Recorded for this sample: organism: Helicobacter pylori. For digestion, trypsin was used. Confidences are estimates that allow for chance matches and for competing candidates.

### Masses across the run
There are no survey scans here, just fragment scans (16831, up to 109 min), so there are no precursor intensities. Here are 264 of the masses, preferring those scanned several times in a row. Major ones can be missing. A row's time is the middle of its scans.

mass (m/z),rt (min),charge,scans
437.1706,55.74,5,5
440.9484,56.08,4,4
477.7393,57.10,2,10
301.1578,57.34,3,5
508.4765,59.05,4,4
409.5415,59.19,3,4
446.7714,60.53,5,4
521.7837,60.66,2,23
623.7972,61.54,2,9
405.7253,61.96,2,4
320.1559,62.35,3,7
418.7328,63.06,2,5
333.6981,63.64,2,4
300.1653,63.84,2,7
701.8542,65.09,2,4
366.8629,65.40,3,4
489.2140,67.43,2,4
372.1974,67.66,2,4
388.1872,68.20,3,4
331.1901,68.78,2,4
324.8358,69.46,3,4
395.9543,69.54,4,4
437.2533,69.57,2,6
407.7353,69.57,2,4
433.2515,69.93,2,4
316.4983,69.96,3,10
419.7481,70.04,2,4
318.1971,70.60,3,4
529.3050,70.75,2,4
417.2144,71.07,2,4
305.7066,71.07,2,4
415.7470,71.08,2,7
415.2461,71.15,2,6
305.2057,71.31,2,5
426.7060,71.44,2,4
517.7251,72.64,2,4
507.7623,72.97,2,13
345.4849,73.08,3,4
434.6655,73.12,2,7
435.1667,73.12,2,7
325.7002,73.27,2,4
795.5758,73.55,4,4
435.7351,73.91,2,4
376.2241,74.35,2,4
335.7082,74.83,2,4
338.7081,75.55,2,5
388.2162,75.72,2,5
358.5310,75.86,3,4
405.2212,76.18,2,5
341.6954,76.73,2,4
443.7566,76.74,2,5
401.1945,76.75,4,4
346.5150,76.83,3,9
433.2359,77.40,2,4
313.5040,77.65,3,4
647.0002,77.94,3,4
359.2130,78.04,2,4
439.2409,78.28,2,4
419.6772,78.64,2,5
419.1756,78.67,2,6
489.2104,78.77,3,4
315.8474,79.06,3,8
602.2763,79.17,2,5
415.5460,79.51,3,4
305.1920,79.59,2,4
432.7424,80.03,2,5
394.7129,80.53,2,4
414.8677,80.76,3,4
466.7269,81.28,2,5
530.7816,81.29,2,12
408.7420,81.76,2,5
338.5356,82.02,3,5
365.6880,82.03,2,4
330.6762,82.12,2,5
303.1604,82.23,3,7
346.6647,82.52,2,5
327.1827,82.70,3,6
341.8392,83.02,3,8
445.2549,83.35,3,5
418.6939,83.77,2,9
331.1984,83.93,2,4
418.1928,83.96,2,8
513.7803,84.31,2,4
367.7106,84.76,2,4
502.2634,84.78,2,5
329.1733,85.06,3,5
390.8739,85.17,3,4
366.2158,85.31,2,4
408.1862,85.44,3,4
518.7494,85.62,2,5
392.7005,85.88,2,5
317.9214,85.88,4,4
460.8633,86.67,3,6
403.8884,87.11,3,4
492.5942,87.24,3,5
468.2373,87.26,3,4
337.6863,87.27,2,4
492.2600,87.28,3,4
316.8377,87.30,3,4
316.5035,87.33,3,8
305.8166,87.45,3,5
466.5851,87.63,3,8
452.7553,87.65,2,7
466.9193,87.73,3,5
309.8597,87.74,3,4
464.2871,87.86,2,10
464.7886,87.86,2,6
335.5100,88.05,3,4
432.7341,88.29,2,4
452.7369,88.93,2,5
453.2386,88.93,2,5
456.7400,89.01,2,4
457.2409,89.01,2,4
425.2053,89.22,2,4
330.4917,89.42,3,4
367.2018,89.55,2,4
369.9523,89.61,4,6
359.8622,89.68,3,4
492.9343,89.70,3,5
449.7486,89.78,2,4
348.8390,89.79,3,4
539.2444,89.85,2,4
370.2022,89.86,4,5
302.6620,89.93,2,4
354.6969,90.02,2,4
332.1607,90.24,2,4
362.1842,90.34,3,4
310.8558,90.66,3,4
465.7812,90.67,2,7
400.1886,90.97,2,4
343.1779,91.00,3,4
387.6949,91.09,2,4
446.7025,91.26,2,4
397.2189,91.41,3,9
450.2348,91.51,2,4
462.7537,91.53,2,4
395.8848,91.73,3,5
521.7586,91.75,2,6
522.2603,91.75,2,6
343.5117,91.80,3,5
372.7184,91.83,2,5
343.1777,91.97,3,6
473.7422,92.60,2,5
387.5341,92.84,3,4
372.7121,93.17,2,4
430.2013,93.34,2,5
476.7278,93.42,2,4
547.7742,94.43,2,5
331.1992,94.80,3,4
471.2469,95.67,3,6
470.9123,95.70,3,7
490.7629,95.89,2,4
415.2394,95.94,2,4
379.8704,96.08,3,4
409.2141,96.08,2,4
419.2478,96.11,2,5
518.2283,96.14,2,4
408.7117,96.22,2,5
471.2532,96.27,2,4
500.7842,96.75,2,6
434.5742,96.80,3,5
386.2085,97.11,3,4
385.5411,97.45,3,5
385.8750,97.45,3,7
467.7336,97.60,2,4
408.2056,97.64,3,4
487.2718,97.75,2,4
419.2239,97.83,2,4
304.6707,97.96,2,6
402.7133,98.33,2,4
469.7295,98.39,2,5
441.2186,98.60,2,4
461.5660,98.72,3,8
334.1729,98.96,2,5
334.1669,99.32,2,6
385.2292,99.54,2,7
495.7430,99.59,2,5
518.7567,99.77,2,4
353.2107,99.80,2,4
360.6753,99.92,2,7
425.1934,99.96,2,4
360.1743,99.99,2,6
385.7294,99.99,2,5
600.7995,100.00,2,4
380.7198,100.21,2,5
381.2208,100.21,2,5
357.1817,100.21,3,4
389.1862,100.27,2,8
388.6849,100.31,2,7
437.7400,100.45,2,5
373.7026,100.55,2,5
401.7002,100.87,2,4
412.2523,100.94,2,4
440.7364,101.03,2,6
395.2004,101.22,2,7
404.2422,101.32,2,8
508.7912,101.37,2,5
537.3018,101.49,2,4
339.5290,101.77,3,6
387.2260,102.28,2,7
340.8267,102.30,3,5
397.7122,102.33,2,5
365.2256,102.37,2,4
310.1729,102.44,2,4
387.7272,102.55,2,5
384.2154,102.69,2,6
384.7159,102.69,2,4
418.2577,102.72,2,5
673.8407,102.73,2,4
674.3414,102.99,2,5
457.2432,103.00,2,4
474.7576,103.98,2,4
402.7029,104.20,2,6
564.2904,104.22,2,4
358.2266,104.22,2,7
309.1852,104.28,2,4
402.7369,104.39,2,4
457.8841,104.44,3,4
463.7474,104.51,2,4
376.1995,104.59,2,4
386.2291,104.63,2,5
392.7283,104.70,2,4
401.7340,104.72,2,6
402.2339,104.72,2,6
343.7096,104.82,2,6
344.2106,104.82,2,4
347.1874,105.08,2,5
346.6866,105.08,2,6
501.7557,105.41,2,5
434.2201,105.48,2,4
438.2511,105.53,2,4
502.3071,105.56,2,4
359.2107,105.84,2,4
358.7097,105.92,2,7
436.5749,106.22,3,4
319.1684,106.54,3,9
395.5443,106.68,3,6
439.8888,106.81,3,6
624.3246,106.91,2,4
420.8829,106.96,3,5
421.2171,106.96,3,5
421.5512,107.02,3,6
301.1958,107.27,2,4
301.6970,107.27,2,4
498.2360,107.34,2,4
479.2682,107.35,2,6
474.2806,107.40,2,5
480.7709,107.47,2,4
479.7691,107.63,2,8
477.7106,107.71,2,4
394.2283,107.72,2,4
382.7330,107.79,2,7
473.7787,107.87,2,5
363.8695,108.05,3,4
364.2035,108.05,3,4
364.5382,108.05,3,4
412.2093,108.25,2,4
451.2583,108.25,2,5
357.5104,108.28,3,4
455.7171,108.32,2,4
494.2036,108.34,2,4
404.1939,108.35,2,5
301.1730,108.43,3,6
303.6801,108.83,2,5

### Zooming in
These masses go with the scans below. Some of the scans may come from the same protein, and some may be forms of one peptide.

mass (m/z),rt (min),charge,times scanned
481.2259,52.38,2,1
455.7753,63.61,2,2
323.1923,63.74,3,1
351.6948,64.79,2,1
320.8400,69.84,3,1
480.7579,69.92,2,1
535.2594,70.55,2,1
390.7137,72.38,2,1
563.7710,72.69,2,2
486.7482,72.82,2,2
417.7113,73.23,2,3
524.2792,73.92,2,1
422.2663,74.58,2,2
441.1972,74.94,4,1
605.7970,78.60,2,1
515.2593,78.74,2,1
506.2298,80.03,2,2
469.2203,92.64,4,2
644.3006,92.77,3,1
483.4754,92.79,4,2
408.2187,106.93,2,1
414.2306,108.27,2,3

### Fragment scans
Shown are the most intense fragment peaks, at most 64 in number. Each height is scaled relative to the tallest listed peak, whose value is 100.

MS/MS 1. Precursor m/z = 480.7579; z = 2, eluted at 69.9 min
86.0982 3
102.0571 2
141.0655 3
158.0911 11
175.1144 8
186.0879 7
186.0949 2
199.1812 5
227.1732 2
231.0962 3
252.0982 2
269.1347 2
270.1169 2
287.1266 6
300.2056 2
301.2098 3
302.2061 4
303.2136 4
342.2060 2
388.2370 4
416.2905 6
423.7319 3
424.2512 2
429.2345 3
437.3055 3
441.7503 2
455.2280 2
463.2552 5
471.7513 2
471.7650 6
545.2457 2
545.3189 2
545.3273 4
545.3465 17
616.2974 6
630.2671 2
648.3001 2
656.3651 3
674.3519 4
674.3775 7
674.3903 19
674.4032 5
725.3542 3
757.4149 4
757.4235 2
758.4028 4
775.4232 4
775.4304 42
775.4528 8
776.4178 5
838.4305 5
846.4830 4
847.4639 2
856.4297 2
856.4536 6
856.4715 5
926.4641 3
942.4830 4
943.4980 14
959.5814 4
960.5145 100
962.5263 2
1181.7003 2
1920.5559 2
Candidate: NATEEIKR
Assignment confidence: 99%
From: DUF342 domain-containing protein (F7218_07645, A0A7K1P1X4)
Labelled peaks:
960.5145	precursor
775.4304	y6
545.3465	y4
158.0911	a2
186.0879	b2
674.3775	y5
416.2905	y3
303.2136	y2
758.4028	y6-NH3
846.4830	y7
656.3651	y5-H2O
86.0982	imm(L/I)
423.7319	y7(2+)
757.4235	y6-H2O
471.7513	precursor-H2O(2+)

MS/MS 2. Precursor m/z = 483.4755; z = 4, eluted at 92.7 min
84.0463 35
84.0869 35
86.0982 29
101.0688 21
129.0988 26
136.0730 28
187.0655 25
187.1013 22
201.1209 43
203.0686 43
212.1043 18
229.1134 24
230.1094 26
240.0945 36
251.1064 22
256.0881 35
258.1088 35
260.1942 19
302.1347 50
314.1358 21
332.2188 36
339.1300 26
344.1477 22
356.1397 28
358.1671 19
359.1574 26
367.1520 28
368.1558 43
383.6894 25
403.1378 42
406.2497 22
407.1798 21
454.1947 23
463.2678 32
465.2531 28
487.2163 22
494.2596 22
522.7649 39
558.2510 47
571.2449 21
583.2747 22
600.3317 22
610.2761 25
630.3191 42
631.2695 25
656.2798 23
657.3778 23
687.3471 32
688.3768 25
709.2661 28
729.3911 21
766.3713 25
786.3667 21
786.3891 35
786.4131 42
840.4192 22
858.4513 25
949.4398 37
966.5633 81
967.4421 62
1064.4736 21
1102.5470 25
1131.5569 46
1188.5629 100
Candidate: unknown

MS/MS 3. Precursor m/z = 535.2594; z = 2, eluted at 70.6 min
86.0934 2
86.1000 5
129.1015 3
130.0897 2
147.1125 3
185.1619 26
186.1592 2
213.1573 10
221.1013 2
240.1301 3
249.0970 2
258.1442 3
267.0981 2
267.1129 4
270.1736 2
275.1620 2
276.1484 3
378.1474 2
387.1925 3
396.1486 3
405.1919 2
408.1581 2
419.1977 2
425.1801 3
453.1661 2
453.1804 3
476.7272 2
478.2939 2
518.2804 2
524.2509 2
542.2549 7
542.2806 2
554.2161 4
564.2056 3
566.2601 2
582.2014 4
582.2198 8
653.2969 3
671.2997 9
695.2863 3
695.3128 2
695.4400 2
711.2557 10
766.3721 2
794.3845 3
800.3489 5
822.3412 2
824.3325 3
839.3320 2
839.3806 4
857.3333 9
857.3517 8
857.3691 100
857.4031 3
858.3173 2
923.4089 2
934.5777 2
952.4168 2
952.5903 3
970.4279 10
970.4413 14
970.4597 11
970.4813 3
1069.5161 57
Candidate: VLGEEHEEK
Assignment confidence: 99%
From: Bifunctional DNA-directed RNA polymerase subunit beta-beta' (rpoBC, O25806)
Labelled peaks:
857.3691	y7
1069.5161	precursor
185.1619	a2
970.4413	y8
213.1573	b2
671.2997	y5
542.2549	y4
800.3489	y6
387.1925	y3-H2O
147.1125	y1
396.1486	int EEH
653.2969	y5-H2O
129.1015	y1-H2O
258.1442	y2-H2O
923.4089	b8
405.1919	y3
524.2509	y4-H2O
476.7272	y8-H2O(2+)

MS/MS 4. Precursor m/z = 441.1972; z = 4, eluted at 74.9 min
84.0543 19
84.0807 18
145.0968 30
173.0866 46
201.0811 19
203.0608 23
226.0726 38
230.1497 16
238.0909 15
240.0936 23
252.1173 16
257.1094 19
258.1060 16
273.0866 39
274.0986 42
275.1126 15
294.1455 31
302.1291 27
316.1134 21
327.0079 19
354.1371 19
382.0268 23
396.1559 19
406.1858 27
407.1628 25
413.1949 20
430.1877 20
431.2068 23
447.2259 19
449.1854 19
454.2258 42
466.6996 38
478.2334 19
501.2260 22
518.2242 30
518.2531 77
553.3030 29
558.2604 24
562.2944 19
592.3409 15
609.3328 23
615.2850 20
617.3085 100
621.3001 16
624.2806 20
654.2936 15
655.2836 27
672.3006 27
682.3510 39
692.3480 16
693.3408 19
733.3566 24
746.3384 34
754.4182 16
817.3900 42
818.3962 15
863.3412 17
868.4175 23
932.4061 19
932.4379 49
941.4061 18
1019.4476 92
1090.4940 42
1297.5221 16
Candidate: TAEQQNASDAEVSHM[Oxidation]K
Assignment confidence: 99%
From: DUF465 domain-containing protein (AA973_05620, A0A024C2Q9)
Labelled peaks:
617.3085	y5
1019.4476	y9
817.3900	y7
1090.4940	y10
682.3510	y6-CH4SO
746.3384	y6
294.1455	y2
145.0968	a2
302.1291	b3
672.3006	b6
558.2604	b5
431.2068	y3
868.4175	y8-CH4SO
501.2260	y9-H2O(2+)
316.1134	int DAE
413.1949	y3-H2O
430.1877	b4
932.4061	y8
84.0807	imm(K-NH3)
230.1497	y2-CH4SO
654.2936	b6-H2O
818.3962	y7 isotope

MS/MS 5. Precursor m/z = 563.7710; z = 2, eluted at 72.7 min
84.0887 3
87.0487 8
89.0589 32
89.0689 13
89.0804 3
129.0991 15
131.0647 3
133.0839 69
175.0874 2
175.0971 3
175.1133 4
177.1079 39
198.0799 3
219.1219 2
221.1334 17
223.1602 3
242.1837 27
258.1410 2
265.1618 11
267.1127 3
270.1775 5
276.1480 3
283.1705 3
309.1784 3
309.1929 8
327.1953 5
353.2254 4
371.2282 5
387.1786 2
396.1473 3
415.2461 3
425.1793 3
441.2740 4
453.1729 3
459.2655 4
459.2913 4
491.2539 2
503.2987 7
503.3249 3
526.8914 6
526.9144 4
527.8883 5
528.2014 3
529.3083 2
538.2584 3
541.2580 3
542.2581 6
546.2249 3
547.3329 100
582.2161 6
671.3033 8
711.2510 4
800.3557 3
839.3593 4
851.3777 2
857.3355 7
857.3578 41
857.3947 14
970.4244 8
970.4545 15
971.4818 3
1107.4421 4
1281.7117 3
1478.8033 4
Relative to scan 3, the neutral mass is about 57.02 Da heavier. Recurring here: scan 3's y4, y5, y6, y7 and y8. Moved by the same mass: that scan's b2 to 270.1775.
Candidate: [Carbamidomethyl]-VLGEEHEEK
Assignment confidence: 75%
From: Bifunctional DNA-directed RNA polymerase subunit beta-beta' (rpoBC, O25806), if the peptide is right
Labelled peaks:
857.3578	y7
242.1837	a2
970.4545	y8
309.1929	b3-H2O
671.3033	y5
542.2581	y4
270.1775	b2
839.3593	y7-H2O
453.1729	int GEEH
800.3557	y6
258.1410	y2-H2O
851.3777	b7

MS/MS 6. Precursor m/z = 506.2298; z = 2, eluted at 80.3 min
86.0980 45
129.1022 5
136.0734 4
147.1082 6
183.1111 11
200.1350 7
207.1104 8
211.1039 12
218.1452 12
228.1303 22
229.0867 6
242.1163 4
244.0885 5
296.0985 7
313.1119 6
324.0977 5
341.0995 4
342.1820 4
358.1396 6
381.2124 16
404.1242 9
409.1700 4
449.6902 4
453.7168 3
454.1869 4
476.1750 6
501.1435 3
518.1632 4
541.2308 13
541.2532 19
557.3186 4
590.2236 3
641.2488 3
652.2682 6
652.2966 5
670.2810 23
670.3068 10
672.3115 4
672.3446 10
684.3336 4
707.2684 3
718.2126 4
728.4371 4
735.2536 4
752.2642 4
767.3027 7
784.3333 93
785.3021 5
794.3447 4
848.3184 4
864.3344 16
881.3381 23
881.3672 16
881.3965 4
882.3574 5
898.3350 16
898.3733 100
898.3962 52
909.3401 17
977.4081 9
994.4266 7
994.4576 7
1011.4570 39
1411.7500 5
Candidate: INNEC[Carbamidomethyl]YAK
Assignment confidence: 99%
From: DUF342 domain-containing protein (F7218_07645, A0A7K1P1X4)
Labelled peaks:
898.3733	y7
784.3333	y6
86.0980	imm(L/I)
1011.4570	precursor
670.2810	y5
881.3381	y7-NH3
228.1303	b2
541.2532	y4
381.2124	y3
211.1039	b2-NH3
404.1242	int NEC[Carbamidomethyl]
767.3027	y6-NH3
652.2682	y5-H2O
129.1022	y1-H2O
136.0734	imm(Y)
518.1632	int NNEC[Carbamidomethyl]
342.1820	b3
848.3184	b7-NH3
454.1869	b4-NH3
449.6902	y7(2+)

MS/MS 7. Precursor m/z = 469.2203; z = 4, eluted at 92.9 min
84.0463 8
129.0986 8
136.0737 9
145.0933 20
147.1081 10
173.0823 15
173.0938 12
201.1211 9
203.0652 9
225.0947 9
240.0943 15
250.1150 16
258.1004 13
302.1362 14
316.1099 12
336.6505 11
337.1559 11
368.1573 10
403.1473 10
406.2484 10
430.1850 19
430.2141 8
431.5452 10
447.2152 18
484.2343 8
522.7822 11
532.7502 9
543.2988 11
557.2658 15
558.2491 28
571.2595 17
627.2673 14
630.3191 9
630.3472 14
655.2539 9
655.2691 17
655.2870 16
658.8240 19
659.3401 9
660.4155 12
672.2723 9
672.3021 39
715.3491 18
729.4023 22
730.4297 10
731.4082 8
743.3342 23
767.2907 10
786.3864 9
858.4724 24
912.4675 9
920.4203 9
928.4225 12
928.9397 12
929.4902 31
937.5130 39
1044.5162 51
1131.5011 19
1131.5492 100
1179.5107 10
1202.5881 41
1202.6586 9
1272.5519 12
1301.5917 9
Compared with scan 4, the neutral mass is about 112.09 Da heavier. Recurring here: scan 4's b3, b4, b5 and b6. Shifted by that mass: that scan's y2 to 406.2484 (y3 here), y3 to 543.2988 (y4 here), y5 to 729.4023 (y6 here), y7 to 929.4902 (y8 here), y8 to 1044.5162 (y9 here).
Candidate: TAEQQNASDAEVSHMKK
Assignment confidence: 99%
From: DUF465 domain-containing protein (AA973_05620, A0A024C2Q9)
Labelled peaks:
1131.5492	y10
1044.5162	y9
1202.5881	y11
672.3021	b6
929.4902	y8
558.2491	b5
743.3342	b7
729.4023	y6
430.1850	b4
658.8240	y12(2+)
655.2691	b6-NH3
557.2658	y10-H2O(2+)
630.3472	y5
302.1362	b3
173.0938	b2
543.2988	y4
406.2484	y3
403.1473	int SDAE
912.4675	y8-NH3
203.0652	int SD
484.2343	int SHMK

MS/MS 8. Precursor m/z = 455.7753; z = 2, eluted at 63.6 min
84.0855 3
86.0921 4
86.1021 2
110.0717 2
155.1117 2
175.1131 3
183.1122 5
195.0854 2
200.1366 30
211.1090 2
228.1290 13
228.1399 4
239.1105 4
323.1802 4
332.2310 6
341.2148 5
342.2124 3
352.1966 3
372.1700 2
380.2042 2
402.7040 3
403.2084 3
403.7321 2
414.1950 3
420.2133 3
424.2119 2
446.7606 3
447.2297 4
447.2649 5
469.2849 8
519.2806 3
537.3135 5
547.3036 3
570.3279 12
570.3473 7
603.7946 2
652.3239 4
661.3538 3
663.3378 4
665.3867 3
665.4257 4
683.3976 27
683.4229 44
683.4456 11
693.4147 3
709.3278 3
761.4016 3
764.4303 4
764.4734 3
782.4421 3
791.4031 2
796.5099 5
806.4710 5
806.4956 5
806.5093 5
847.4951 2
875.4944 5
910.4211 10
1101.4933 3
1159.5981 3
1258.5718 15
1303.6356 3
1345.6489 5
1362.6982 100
Candidate: NILTHGKK
Assignment confidence: 99%
From: Cbb3-type cytochrome c oxidase subunit CcoP (ccoP, O87196)
Labelled peaks:
683.4229	y6
200.1366	a2
228.1290	b2
570.3279	y5
469.2849	y4
332.2310	y3
796.5099	y7
341.2148	b3
447.2649	precursor-NH3(2+)
764.4303	b7
323.1802	int HGK
446.7606	precursor-H2O(2+)
352.1966	int LTH
342.2124	y6(2+)
110.0717	imm(H)
211.1090	b2-NH3

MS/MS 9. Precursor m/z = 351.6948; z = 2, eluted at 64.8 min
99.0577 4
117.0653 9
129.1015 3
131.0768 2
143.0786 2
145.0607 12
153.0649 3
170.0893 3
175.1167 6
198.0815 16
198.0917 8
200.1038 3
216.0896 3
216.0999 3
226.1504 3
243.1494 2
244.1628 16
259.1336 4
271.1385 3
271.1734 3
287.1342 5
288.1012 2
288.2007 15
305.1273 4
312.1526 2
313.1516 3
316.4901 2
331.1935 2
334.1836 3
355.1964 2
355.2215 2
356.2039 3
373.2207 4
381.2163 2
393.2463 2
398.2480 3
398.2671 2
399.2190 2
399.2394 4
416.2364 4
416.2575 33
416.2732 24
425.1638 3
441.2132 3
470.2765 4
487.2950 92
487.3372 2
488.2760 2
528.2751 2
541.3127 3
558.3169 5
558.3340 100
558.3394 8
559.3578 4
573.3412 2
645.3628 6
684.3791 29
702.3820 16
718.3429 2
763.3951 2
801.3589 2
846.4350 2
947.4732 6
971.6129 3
Candidate: GSAAQIR
Assignment confidence: 99%
From: Bifunctional DNA-directed RNA polymerase subunit beta-beta' (rpoBC, O25806)
Labelled peaks:
558.3340	y5
487.2950	y4
416.2575	y3
702.3820	precursor
288.2007	y2
145.0607	b2
117.0653	a2
645.3628	y6
175.1167	y1
287.1342	b4
399.2394	y3-NH3
470.2765	y4-NH3
541.3127	y5-NH3
271.1734	y2-NH3
200.1038	int AQ
216.0999	b3
271.1385	int AAQ
398.2480	y3-H2O
528.2751	b6

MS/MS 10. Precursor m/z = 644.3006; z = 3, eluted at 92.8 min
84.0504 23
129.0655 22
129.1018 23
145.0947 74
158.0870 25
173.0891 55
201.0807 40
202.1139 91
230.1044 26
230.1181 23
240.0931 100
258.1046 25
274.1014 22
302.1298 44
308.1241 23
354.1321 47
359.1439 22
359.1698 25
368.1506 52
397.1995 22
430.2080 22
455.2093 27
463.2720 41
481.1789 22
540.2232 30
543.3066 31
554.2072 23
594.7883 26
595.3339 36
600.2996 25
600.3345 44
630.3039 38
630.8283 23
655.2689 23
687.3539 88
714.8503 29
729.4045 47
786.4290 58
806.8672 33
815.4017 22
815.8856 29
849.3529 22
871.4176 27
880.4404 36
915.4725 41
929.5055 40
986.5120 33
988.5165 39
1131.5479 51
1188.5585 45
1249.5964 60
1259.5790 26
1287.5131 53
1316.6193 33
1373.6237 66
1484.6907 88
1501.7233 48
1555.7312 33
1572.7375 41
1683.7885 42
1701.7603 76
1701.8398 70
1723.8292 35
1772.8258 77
Candidate: TAEQQNASDAEVSHMK[Carbamidomethyl]K
Assignment confidence: 40%
Competing matches: TAEQQNASDAEVSHM[Carbamidomethyl]KK [15%]; TAEQQNASDAEVSH[Carbamidomethyl]MKK [15%]
From: DUF465 domain-containing protein (AA973_05620, A0A024C2Q9), if the peptide is right
Labelled peaks (best match):
687.3539	y5
1484.6907	y13-NH3
145.0947	a2
1373.6237	y12
786.4290	y6
173.0891	b2
1501.7233	y13
1188.5585	y10
302.1298	b3
600.3345	y4
463.2720	y3
915.4725	y7
630.3039	y11(2+)
986.5120	y8
806.8672	y14-NH3(2+)
455.2093	int VSHM
594.7883	y10(2+)
655.2689	b6-NH3
129.1018	y1-H2O
815.4017	y14(2+)
274.1014	int ASD

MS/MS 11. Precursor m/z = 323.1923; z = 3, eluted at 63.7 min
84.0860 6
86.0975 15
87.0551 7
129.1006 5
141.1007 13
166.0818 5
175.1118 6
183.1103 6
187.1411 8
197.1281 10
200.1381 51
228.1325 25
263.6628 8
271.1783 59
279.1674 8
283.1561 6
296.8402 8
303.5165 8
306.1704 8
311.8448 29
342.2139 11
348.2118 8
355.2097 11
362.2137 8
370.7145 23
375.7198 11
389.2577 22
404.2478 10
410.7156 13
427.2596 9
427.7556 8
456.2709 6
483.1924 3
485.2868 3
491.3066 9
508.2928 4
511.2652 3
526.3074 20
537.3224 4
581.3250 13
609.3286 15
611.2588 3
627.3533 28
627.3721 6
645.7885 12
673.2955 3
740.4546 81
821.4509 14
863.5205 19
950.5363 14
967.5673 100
Against scan 8, this peptide measures about 57.02 Da heavier. The peaks in common include scan 8's b2. Shifted by that mass: scan 8's b7 to 821.4509, y4 to 526.3074, y5 to 627.3533, y6 to 740.4546.
Candidate: NILTH[Carbamidomethyl]GKK
Assignment confidence: 50%
Competing matches: NILTHGK[Carbamidomethyl]K [20%]
From: Cbb3-type cytochrome c oxidase subunit CcoP (ccoP, O87196), if the peptide is right
Labelled peaks (best match):
967.5673	precursor
740.4546	y6
200.1381	a2
627.3533	y5
228.1325	b2
526.3074	y4
86.0975	imm(L/I)
821.4509	b7
427.2596	y7(2+)
263.6628	y4(2+)
362.2137	y6-NH3(2+)
87.0551	a1
129.1006	y1-H2O
508.2928	y4-H2O

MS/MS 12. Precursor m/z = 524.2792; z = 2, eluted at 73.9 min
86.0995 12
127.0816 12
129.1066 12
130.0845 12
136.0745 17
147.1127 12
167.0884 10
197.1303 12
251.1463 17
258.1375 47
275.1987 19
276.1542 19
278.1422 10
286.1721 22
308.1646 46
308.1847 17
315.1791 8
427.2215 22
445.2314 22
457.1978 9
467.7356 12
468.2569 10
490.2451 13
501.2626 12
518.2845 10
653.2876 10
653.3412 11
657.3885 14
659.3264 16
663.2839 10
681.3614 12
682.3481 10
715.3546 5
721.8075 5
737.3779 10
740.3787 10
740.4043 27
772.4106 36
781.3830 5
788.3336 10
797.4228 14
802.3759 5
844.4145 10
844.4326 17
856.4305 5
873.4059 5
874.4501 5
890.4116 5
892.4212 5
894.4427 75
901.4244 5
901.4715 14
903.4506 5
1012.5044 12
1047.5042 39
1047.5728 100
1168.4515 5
Candidate: LH[Carbamidomethyl]HLVDEK
Assignment confidence: 40%
Competing matches: LHH[Carbamidomethyl]LVDEK [30%]
From: Bifunctional DNA-directed RNA polymerase subunit beta-beta' (rpoBC, O25806), if the peptide is right
Labelled peaks (best match):
772.4106	b6
740.4043	y6
427.2215	b3-H2O
445.2314	b3
276.1542	y2
657.3885	b5
490.2451	y4
130.0845	y1-NH3
147.1127	y1
467.7356	y7(2+)

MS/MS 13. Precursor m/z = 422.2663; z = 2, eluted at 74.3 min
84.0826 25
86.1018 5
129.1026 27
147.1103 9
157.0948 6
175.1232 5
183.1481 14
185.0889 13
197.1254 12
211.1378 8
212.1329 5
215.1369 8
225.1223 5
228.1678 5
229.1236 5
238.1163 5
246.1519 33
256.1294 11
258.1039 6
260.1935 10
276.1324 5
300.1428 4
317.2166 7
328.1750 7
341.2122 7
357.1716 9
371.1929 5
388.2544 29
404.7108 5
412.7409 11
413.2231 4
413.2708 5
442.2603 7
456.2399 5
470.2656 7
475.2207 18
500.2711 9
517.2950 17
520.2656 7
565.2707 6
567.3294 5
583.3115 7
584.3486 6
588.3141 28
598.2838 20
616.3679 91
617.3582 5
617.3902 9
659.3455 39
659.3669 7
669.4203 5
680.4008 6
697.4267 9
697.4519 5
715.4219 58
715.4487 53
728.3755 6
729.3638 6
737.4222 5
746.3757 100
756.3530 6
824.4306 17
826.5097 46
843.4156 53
Candidate: KVVEAGIK
Assignment confidence: 99%
From: Bifunctional DNA-directed RNA polymerase subunit beta-beta' (rpoBC, O25806)
Labelled peaks:
616.3679	y6
715.4219	y7
388.2544	y4
129.1026	y1-H2O
517.2950	y5
260.1935	y2
147.1103	y1
697.4267	b7
500.2711	y5-NH3
317.2166	y3
680.4008	b7-NH3
584.3486	b6
228.1678	b2
371.1929	int EAGI
413.2708	precursor-H2O(2+)

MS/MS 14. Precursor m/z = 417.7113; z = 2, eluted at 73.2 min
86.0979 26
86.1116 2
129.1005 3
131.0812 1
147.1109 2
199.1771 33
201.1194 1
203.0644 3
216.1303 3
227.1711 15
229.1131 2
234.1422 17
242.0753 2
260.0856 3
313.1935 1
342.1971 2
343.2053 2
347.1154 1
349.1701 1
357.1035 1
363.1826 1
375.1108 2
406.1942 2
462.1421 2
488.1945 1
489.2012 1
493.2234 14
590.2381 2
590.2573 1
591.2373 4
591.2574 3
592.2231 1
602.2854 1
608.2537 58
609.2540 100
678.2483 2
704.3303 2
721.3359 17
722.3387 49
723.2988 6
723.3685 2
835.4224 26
Candidate: ILDSGDSK
Assignment confidence: 99%
From: Bifunctional DNA-directed RNA polymerase subunit beta-beta' (rpoBC, O25806)
Labelled peaks:
608.2537	y6
199.1771	a2
86.0979	imm(L/I)
234.1422	y2
721.3359	y7
227.1711	b2
493.2234	y5
591.2373	y6-NH3
260.0856	int DSG
216.1303	y2-H2O
203.0644	int DS
129.1005	y1-H2O
590.2381	y6-H2O
406.1942	y4
375.1108	int DSGD
147.1109	y1
242.0753	int DSG-H2O
342.1971	b3
349.1701	y3
347.1154	int SGDS

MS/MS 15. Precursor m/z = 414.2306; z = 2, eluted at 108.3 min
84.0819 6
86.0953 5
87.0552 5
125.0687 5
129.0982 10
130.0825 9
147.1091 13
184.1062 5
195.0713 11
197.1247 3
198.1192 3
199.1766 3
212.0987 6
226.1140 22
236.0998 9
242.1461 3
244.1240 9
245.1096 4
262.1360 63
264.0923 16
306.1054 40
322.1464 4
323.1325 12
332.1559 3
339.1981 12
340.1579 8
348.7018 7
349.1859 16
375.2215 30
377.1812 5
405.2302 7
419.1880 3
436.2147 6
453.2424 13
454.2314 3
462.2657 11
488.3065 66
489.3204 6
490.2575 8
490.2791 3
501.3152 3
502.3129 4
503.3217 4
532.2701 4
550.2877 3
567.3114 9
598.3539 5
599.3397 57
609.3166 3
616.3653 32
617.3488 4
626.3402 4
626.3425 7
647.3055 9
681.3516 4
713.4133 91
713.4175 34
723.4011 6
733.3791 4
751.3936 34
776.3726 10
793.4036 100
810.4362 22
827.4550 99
Candidate: NPQLIDK
Assignment confidence: 99%
From: Cbb3-type cytochrome c oxidase subunit CcoP (ccoP, O87196)
Labelled peaks:
827.4550	precursor
488.3065	y4
262.1360	y2
599.3397	y5-NH3
713.4175	y6
616.3653	y5
375.2215	y3
147.1091	y1
453.2424	b4
339.1981	int PQL
323.1325	b3-NH3
195.0713	b2-NH3
244.1240	y2-H2O
567.3114	int PQLID
340.1579	b3
348.7018	y6-NH3(2+)
405.2302	precursor-H2O(2+)
212.0987	b2
436.2147	b4-NH3
184.1062	a2
86.0953	imm(L/I)
87.0552	a1
598.3539	y5-H2O
681.3516	b6
322.1464	b3-H2O
245.1096	y2-NH3

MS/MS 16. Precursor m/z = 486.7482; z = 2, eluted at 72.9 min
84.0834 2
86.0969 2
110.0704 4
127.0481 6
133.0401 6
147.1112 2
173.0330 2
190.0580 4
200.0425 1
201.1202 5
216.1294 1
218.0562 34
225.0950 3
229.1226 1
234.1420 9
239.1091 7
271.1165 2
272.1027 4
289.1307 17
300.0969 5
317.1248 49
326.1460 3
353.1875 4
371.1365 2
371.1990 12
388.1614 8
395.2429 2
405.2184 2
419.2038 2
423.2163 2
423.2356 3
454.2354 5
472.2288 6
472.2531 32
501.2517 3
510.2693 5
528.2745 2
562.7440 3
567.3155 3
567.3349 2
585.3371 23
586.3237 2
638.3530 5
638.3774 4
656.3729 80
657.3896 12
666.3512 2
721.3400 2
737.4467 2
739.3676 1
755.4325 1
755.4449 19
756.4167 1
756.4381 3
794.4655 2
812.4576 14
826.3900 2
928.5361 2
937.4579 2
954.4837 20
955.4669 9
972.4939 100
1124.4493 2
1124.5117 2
Candidate: C[Carbamidomethyl]GVAITHSK
Assignment confidence: 99%
From: Bifunctional DNA-directed RNA polymerase subunit beta-beta' (rpoBC, O25806)
Labelled peaks:
972.4939	precursor
656.3729	y6
317.1248	b3
218.0562	b2
472.2531	y4
585.3371	y5
755.4449	y7
289.1307	a3
812.4576	y8
371.1990	y3
234.1420	y2
388.1614	b4
638.3530	y6-H2O
454.2354	y4-H2O
353.1875	y3-H2O
110.0704	imm(H)
423.2356	int AITH
326.1460	int THS
501.2517	b5
567.3155	y5-H2O
826.3900	b8
147.1112	y1
794.4655	y8-H2O
721.3400	b7-H2O
86.0969	imm(L/I)
739.3676	b7

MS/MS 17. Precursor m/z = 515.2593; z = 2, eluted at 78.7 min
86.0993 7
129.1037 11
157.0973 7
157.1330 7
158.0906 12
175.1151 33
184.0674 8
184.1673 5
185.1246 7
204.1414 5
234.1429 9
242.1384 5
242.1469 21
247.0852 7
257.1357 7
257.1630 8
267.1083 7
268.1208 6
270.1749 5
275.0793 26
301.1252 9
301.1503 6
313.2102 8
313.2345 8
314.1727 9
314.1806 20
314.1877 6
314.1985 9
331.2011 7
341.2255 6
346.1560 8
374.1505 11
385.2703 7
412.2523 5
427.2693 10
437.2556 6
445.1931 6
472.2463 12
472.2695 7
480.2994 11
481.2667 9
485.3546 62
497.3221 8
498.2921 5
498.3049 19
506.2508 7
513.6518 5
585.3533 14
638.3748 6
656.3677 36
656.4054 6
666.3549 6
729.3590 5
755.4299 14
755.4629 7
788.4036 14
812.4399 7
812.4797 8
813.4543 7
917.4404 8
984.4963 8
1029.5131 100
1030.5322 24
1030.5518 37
Candidate: [Carbamidomethyl]-C[Carbamidomethyl]GVAITHSK
Assignment confidence: 50%
From: Bifunctional DNA-directed RNA polymerase subunit beta-beta' (rpoBC, O25806), if the peptide is right
Labelled peaks:
1029.5131	precursor
656.3677	y6
275.0793	b2
755.4299	y7
472.2463	y4
374.1505	b3
234.1429	y2
346.1560	a3
247.0852	a2
506.2508	precursor-H2O(2+)
445.1931	b4

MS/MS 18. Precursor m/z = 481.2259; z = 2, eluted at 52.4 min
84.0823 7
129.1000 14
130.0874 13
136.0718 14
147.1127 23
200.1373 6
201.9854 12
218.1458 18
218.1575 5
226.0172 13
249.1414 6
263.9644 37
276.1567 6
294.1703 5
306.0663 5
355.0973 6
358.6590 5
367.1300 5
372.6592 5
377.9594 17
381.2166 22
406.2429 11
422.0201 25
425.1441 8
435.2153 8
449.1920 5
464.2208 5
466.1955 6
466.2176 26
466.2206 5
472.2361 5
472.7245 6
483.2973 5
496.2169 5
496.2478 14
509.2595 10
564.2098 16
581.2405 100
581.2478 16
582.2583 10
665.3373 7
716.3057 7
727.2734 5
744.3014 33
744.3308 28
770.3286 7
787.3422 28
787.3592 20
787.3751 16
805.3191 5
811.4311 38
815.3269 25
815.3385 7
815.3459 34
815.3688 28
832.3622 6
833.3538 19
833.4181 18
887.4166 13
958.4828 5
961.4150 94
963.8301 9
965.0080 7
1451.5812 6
Candidate: RHGDDYAK
Assignment confidence: 99%
From: UPF0174 protein HP_1588 (HP_1588, O26107) (or a close relative)
Labelled peaks:
581.2405	b5
815.3459	b7
744.3014	b6
787.3422	y7-H2O
466.2176	b4
147.1127	y1
381.2166	y3
218.1458	y2
564.2098	b5-NH3
496.2478	y4
130.0874	y1-NH3
425.1441	int HGDD
84.0823	imm(K-NH3)
276.1567	b2-H2O
294.1703	b2
372.6592	b6(2+)
449.1920	b4-NH3
727.2734	b6-NH3

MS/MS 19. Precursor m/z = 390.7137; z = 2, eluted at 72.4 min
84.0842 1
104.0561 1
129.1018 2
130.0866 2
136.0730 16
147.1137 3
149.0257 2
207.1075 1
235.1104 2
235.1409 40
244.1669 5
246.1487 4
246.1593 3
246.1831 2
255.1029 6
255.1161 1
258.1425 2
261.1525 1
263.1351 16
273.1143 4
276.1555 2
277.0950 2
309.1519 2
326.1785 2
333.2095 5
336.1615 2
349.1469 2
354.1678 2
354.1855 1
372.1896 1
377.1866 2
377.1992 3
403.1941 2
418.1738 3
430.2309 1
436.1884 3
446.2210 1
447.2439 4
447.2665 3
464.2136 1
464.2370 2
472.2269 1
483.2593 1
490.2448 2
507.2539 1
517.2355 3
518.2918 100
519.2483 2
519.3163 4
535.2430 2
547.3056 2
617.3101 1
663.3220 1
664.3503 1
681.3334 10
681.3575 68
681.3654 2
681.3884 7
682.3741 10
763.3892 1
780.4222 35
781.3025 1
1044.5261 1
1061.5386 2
Candidate: VYANSVK
Assignment confidence: 95%
From: DUF342 domain-containing protein (F7218_07645, A0A7K1P1X4)
Labelled peaks:
518.2918	y5
681.3575	y6
235.1409	a2
780.4222	precursor
136.0730	imm(Y)
263.1351	b2
333.2095	y3
517.2355	b5-H2O
147.1137	y1
130.0866	y1-NH3
535.2430	b5
129.1018	y1-H2O
349.1469	int YAN
246.1831	y2
372.1896	int ANSV
507.2539	a5
430.2309	y4-NH3

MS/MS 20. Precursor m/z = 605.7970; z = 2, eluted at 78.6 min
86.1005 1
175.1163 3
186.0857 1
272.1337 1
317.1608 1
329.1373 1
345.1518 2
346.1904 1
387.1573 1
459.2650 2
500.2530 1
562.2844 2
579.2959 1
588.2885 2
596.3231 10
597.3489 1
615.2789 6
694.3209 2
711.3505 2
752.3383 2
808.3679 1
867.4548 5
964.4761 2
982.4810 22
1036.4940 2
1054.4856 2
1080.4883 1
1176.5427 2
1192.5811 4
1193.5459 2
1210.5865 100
Candidate: IDDRDHLGNR
Assignment confidence: 99%
From: Bifunctional DNA-directed RNA polymerase subunit beta-beta' (rpoBC, O25806)
Labelled peaks:
1210.5865	precursor
982.4810	y8
596.3231	y5
615.2789	b5
867.4548	y7
175.1163	y1
964.4761	y8-H2O
459.2650	y4
1036.4940	b9
694.3209	y6-NH3
711.3505	y6
752.3383	b6
272.1337	y2-NH3
500.2530	b4
579.2959	y5-NH3
1080.4883	y9-NH3

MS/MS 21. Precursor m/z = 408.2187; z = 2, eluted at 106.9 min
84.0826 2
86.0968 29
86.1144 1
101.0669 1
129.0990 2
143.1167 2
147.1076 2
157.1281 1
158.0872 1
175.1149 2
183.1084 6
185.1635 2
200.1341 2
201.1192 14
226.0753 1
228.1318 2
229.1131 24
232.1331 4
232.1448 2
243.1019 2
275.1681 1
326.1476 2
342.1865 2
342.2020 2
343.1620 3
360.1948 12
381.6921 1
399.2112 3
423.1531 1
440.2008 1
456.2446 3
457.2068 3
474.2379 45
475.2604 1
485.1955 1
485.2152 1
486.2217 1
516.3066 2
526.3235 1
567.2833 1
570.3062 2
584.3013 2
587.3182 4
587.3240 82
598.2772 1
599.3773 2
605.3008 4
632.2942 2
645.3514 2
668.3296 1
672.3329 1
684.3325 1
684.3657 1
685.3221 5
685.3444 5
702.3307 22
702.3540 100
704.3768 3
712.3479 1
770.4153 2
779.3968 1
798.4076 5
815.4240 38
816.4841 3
Candidate: IDINQGR
Assignment confidence: 99%
From: Competence protein (B0X64_00490, A0A1V3A3T9)
Labelled peaks:
702.3540	y6
587.3240	y5
474.2379	y4
86.0968	imm(L/I)
229.1131	y4-NH3(2+)
360.1948	y3
685.3221	y6-NH3
457.2068	y4-NH3
399.2112	precursor-H2O(2+)
343.1620	y6-NH3(2+)
456.2446	b4
228.1318	int IN
232.1448	y2
570.3062	y5-NH3
342.2020	b3
342.1865	y3-H2O
584.3013	b5
684.3325	y6-H2O
567.2833	b5-NH3

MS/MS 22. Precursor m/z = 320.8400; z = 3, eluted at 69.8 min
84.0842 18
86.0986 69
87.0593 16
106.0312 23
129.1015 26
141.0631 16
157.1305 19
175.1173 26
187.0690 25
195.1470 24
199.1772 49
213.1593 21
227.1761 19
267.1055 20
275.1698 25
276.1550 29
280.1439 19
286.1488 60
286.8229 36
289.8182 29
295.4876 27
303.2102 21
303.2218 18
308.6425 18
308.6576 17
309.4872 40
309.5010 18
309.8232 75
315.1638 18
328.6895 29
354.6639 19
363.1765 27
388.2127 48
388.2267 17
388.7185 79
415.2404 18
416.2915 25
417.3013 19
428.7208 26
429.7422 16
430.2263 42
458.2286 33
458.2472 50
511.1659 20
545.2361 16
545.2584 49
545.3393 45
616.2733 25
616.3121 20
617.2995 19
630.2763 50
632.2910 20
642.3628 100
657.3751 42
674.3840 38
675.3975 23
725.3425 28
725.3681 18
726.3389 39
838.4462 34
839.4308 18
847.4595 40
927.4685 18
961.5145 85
Same neutral mass as scan 1, at another charge and at about the same time. The peaks in common include that scan's y2, y3, y4 and y5.
Candidate: NATEEIKR
Assignment confidence: 99%
From: DUF342 domain-containing protein (F7218_07645, A0A7K1P1X4)
Labelled peaks:
86.0986	imm(L/I)
388.2127	y6(2+)
545.3393	y4
674.3840	y5
328.6895	y5-H2O(2+)
175.1173	y1
416.2915	y3
303.2102	y2
315.1638	precursor-NH3(3+)

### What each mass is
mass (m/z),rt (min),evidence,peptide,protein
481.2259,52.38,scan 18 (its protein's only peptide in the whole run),RHGDDYAK,HP_1588 (or a close relative) (rests on one peptide)
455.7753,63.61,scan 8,NILTHGKK,ccoP
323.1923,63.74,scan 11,NILTH[Carbamidomethyl]GKK (uncertain),"ccoP, if the peptide is right"
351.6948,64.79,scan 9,GSAAQIR,rpoBC
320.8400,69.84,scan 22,NATEEIKR,DUF342 domain-containing protein (A0A7K1P1X4)
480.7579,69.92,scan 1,NATEEIKR,DUF342 domain-containing protein (A0A7K1P1X4)
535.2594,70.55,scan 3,VLGEEHEEK,rpoBC
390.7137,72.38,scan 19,VYANSVK,DUF342 domain-containing protein (A0A7K1P1X4)
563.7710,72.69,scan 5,[Carbamidomethyl]-VLGEEHEEK (uncertain),"rpoBC, if the peptide is right"
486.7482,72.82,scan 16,C[Carbamidomethyl]GVAITHSK,rpoBC
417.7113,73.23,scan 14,ILDSGDSK,rpoBC
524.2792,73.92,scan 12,LH[Carbamidomethyl]HLVDEK (only a guess),"rpoBC, if the peptide is right"
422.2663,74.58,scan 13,KVVEAGIK,rpoBC
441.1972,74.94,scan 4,TAEQQNASDAEVSHM[Oxidation]K,DUF465 domain-containing protein (A0A024C2Q9)
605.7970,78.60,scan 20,IDDRDHLGNR,rpoBC
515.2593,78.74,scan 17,[Carbamidomethyl]-C[Carbamidomethyl]GVAITHSK (only a guess),"rpoBC, if the peptide is right"
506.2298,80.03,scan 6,INNEC[Carbamidomethyl]YAK,DUF342 domain-containing protein (A0A7K1P1X4)
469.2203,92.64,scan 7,TAEQQNASDAEVSHMKK,DUF465 domain-containing protein (A0A024C2Q9)
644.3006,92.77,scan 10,TAEQQNASDAEVSHMK[Carbamidomethyl]K (only a guess),"DUF465 domain-containing protein (A0A024C2Q9), if the peptide is right"
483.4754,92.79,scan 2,not assigned,-
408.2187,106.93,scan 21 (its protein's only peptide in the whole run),IDINQGR,Competence protein (A0A1V3A3T9) (rests on one peptide)
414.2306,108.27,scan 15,NPQLIDK,ccoP

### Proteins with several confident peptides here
- Scans 1, 6, 19 and 22: 3 peptides of DUF342 domain-containing protein (F7218_07645, A0A7K1P1X4). These scans cover residues 396-402, 499-506 and 541-548 of its 614 residues.
- Scans 3, 9, 13, 14, 16 and 20: 6 peptides of Bifunctional DNA-directed RNA polymerase subunit beta-beta' (rpoBC, O25806). These scans cover residues 454-463, 1052-1060, 1468-1476, 2097-2103, 2236-2243 and 2776-2783 of its 2890 residues. Scans 5, 12 and 17 may belong here too.
- Scans 4 and 7: 2 peptides of DUF465 domain-containing protein (AA973_05620, A0A024C2Q9). These scans cover residues 35-51 of its 76 residues. Scan 10 may belong here too.
- Scans 8 and 15: 2 peptides of Cbb3-type cytochrome c oxidase subunit CcoP (ccoP, O87196). These scans cover residues 203-209 and 251-258 of its 292 residues. Scan 11 may belong here too.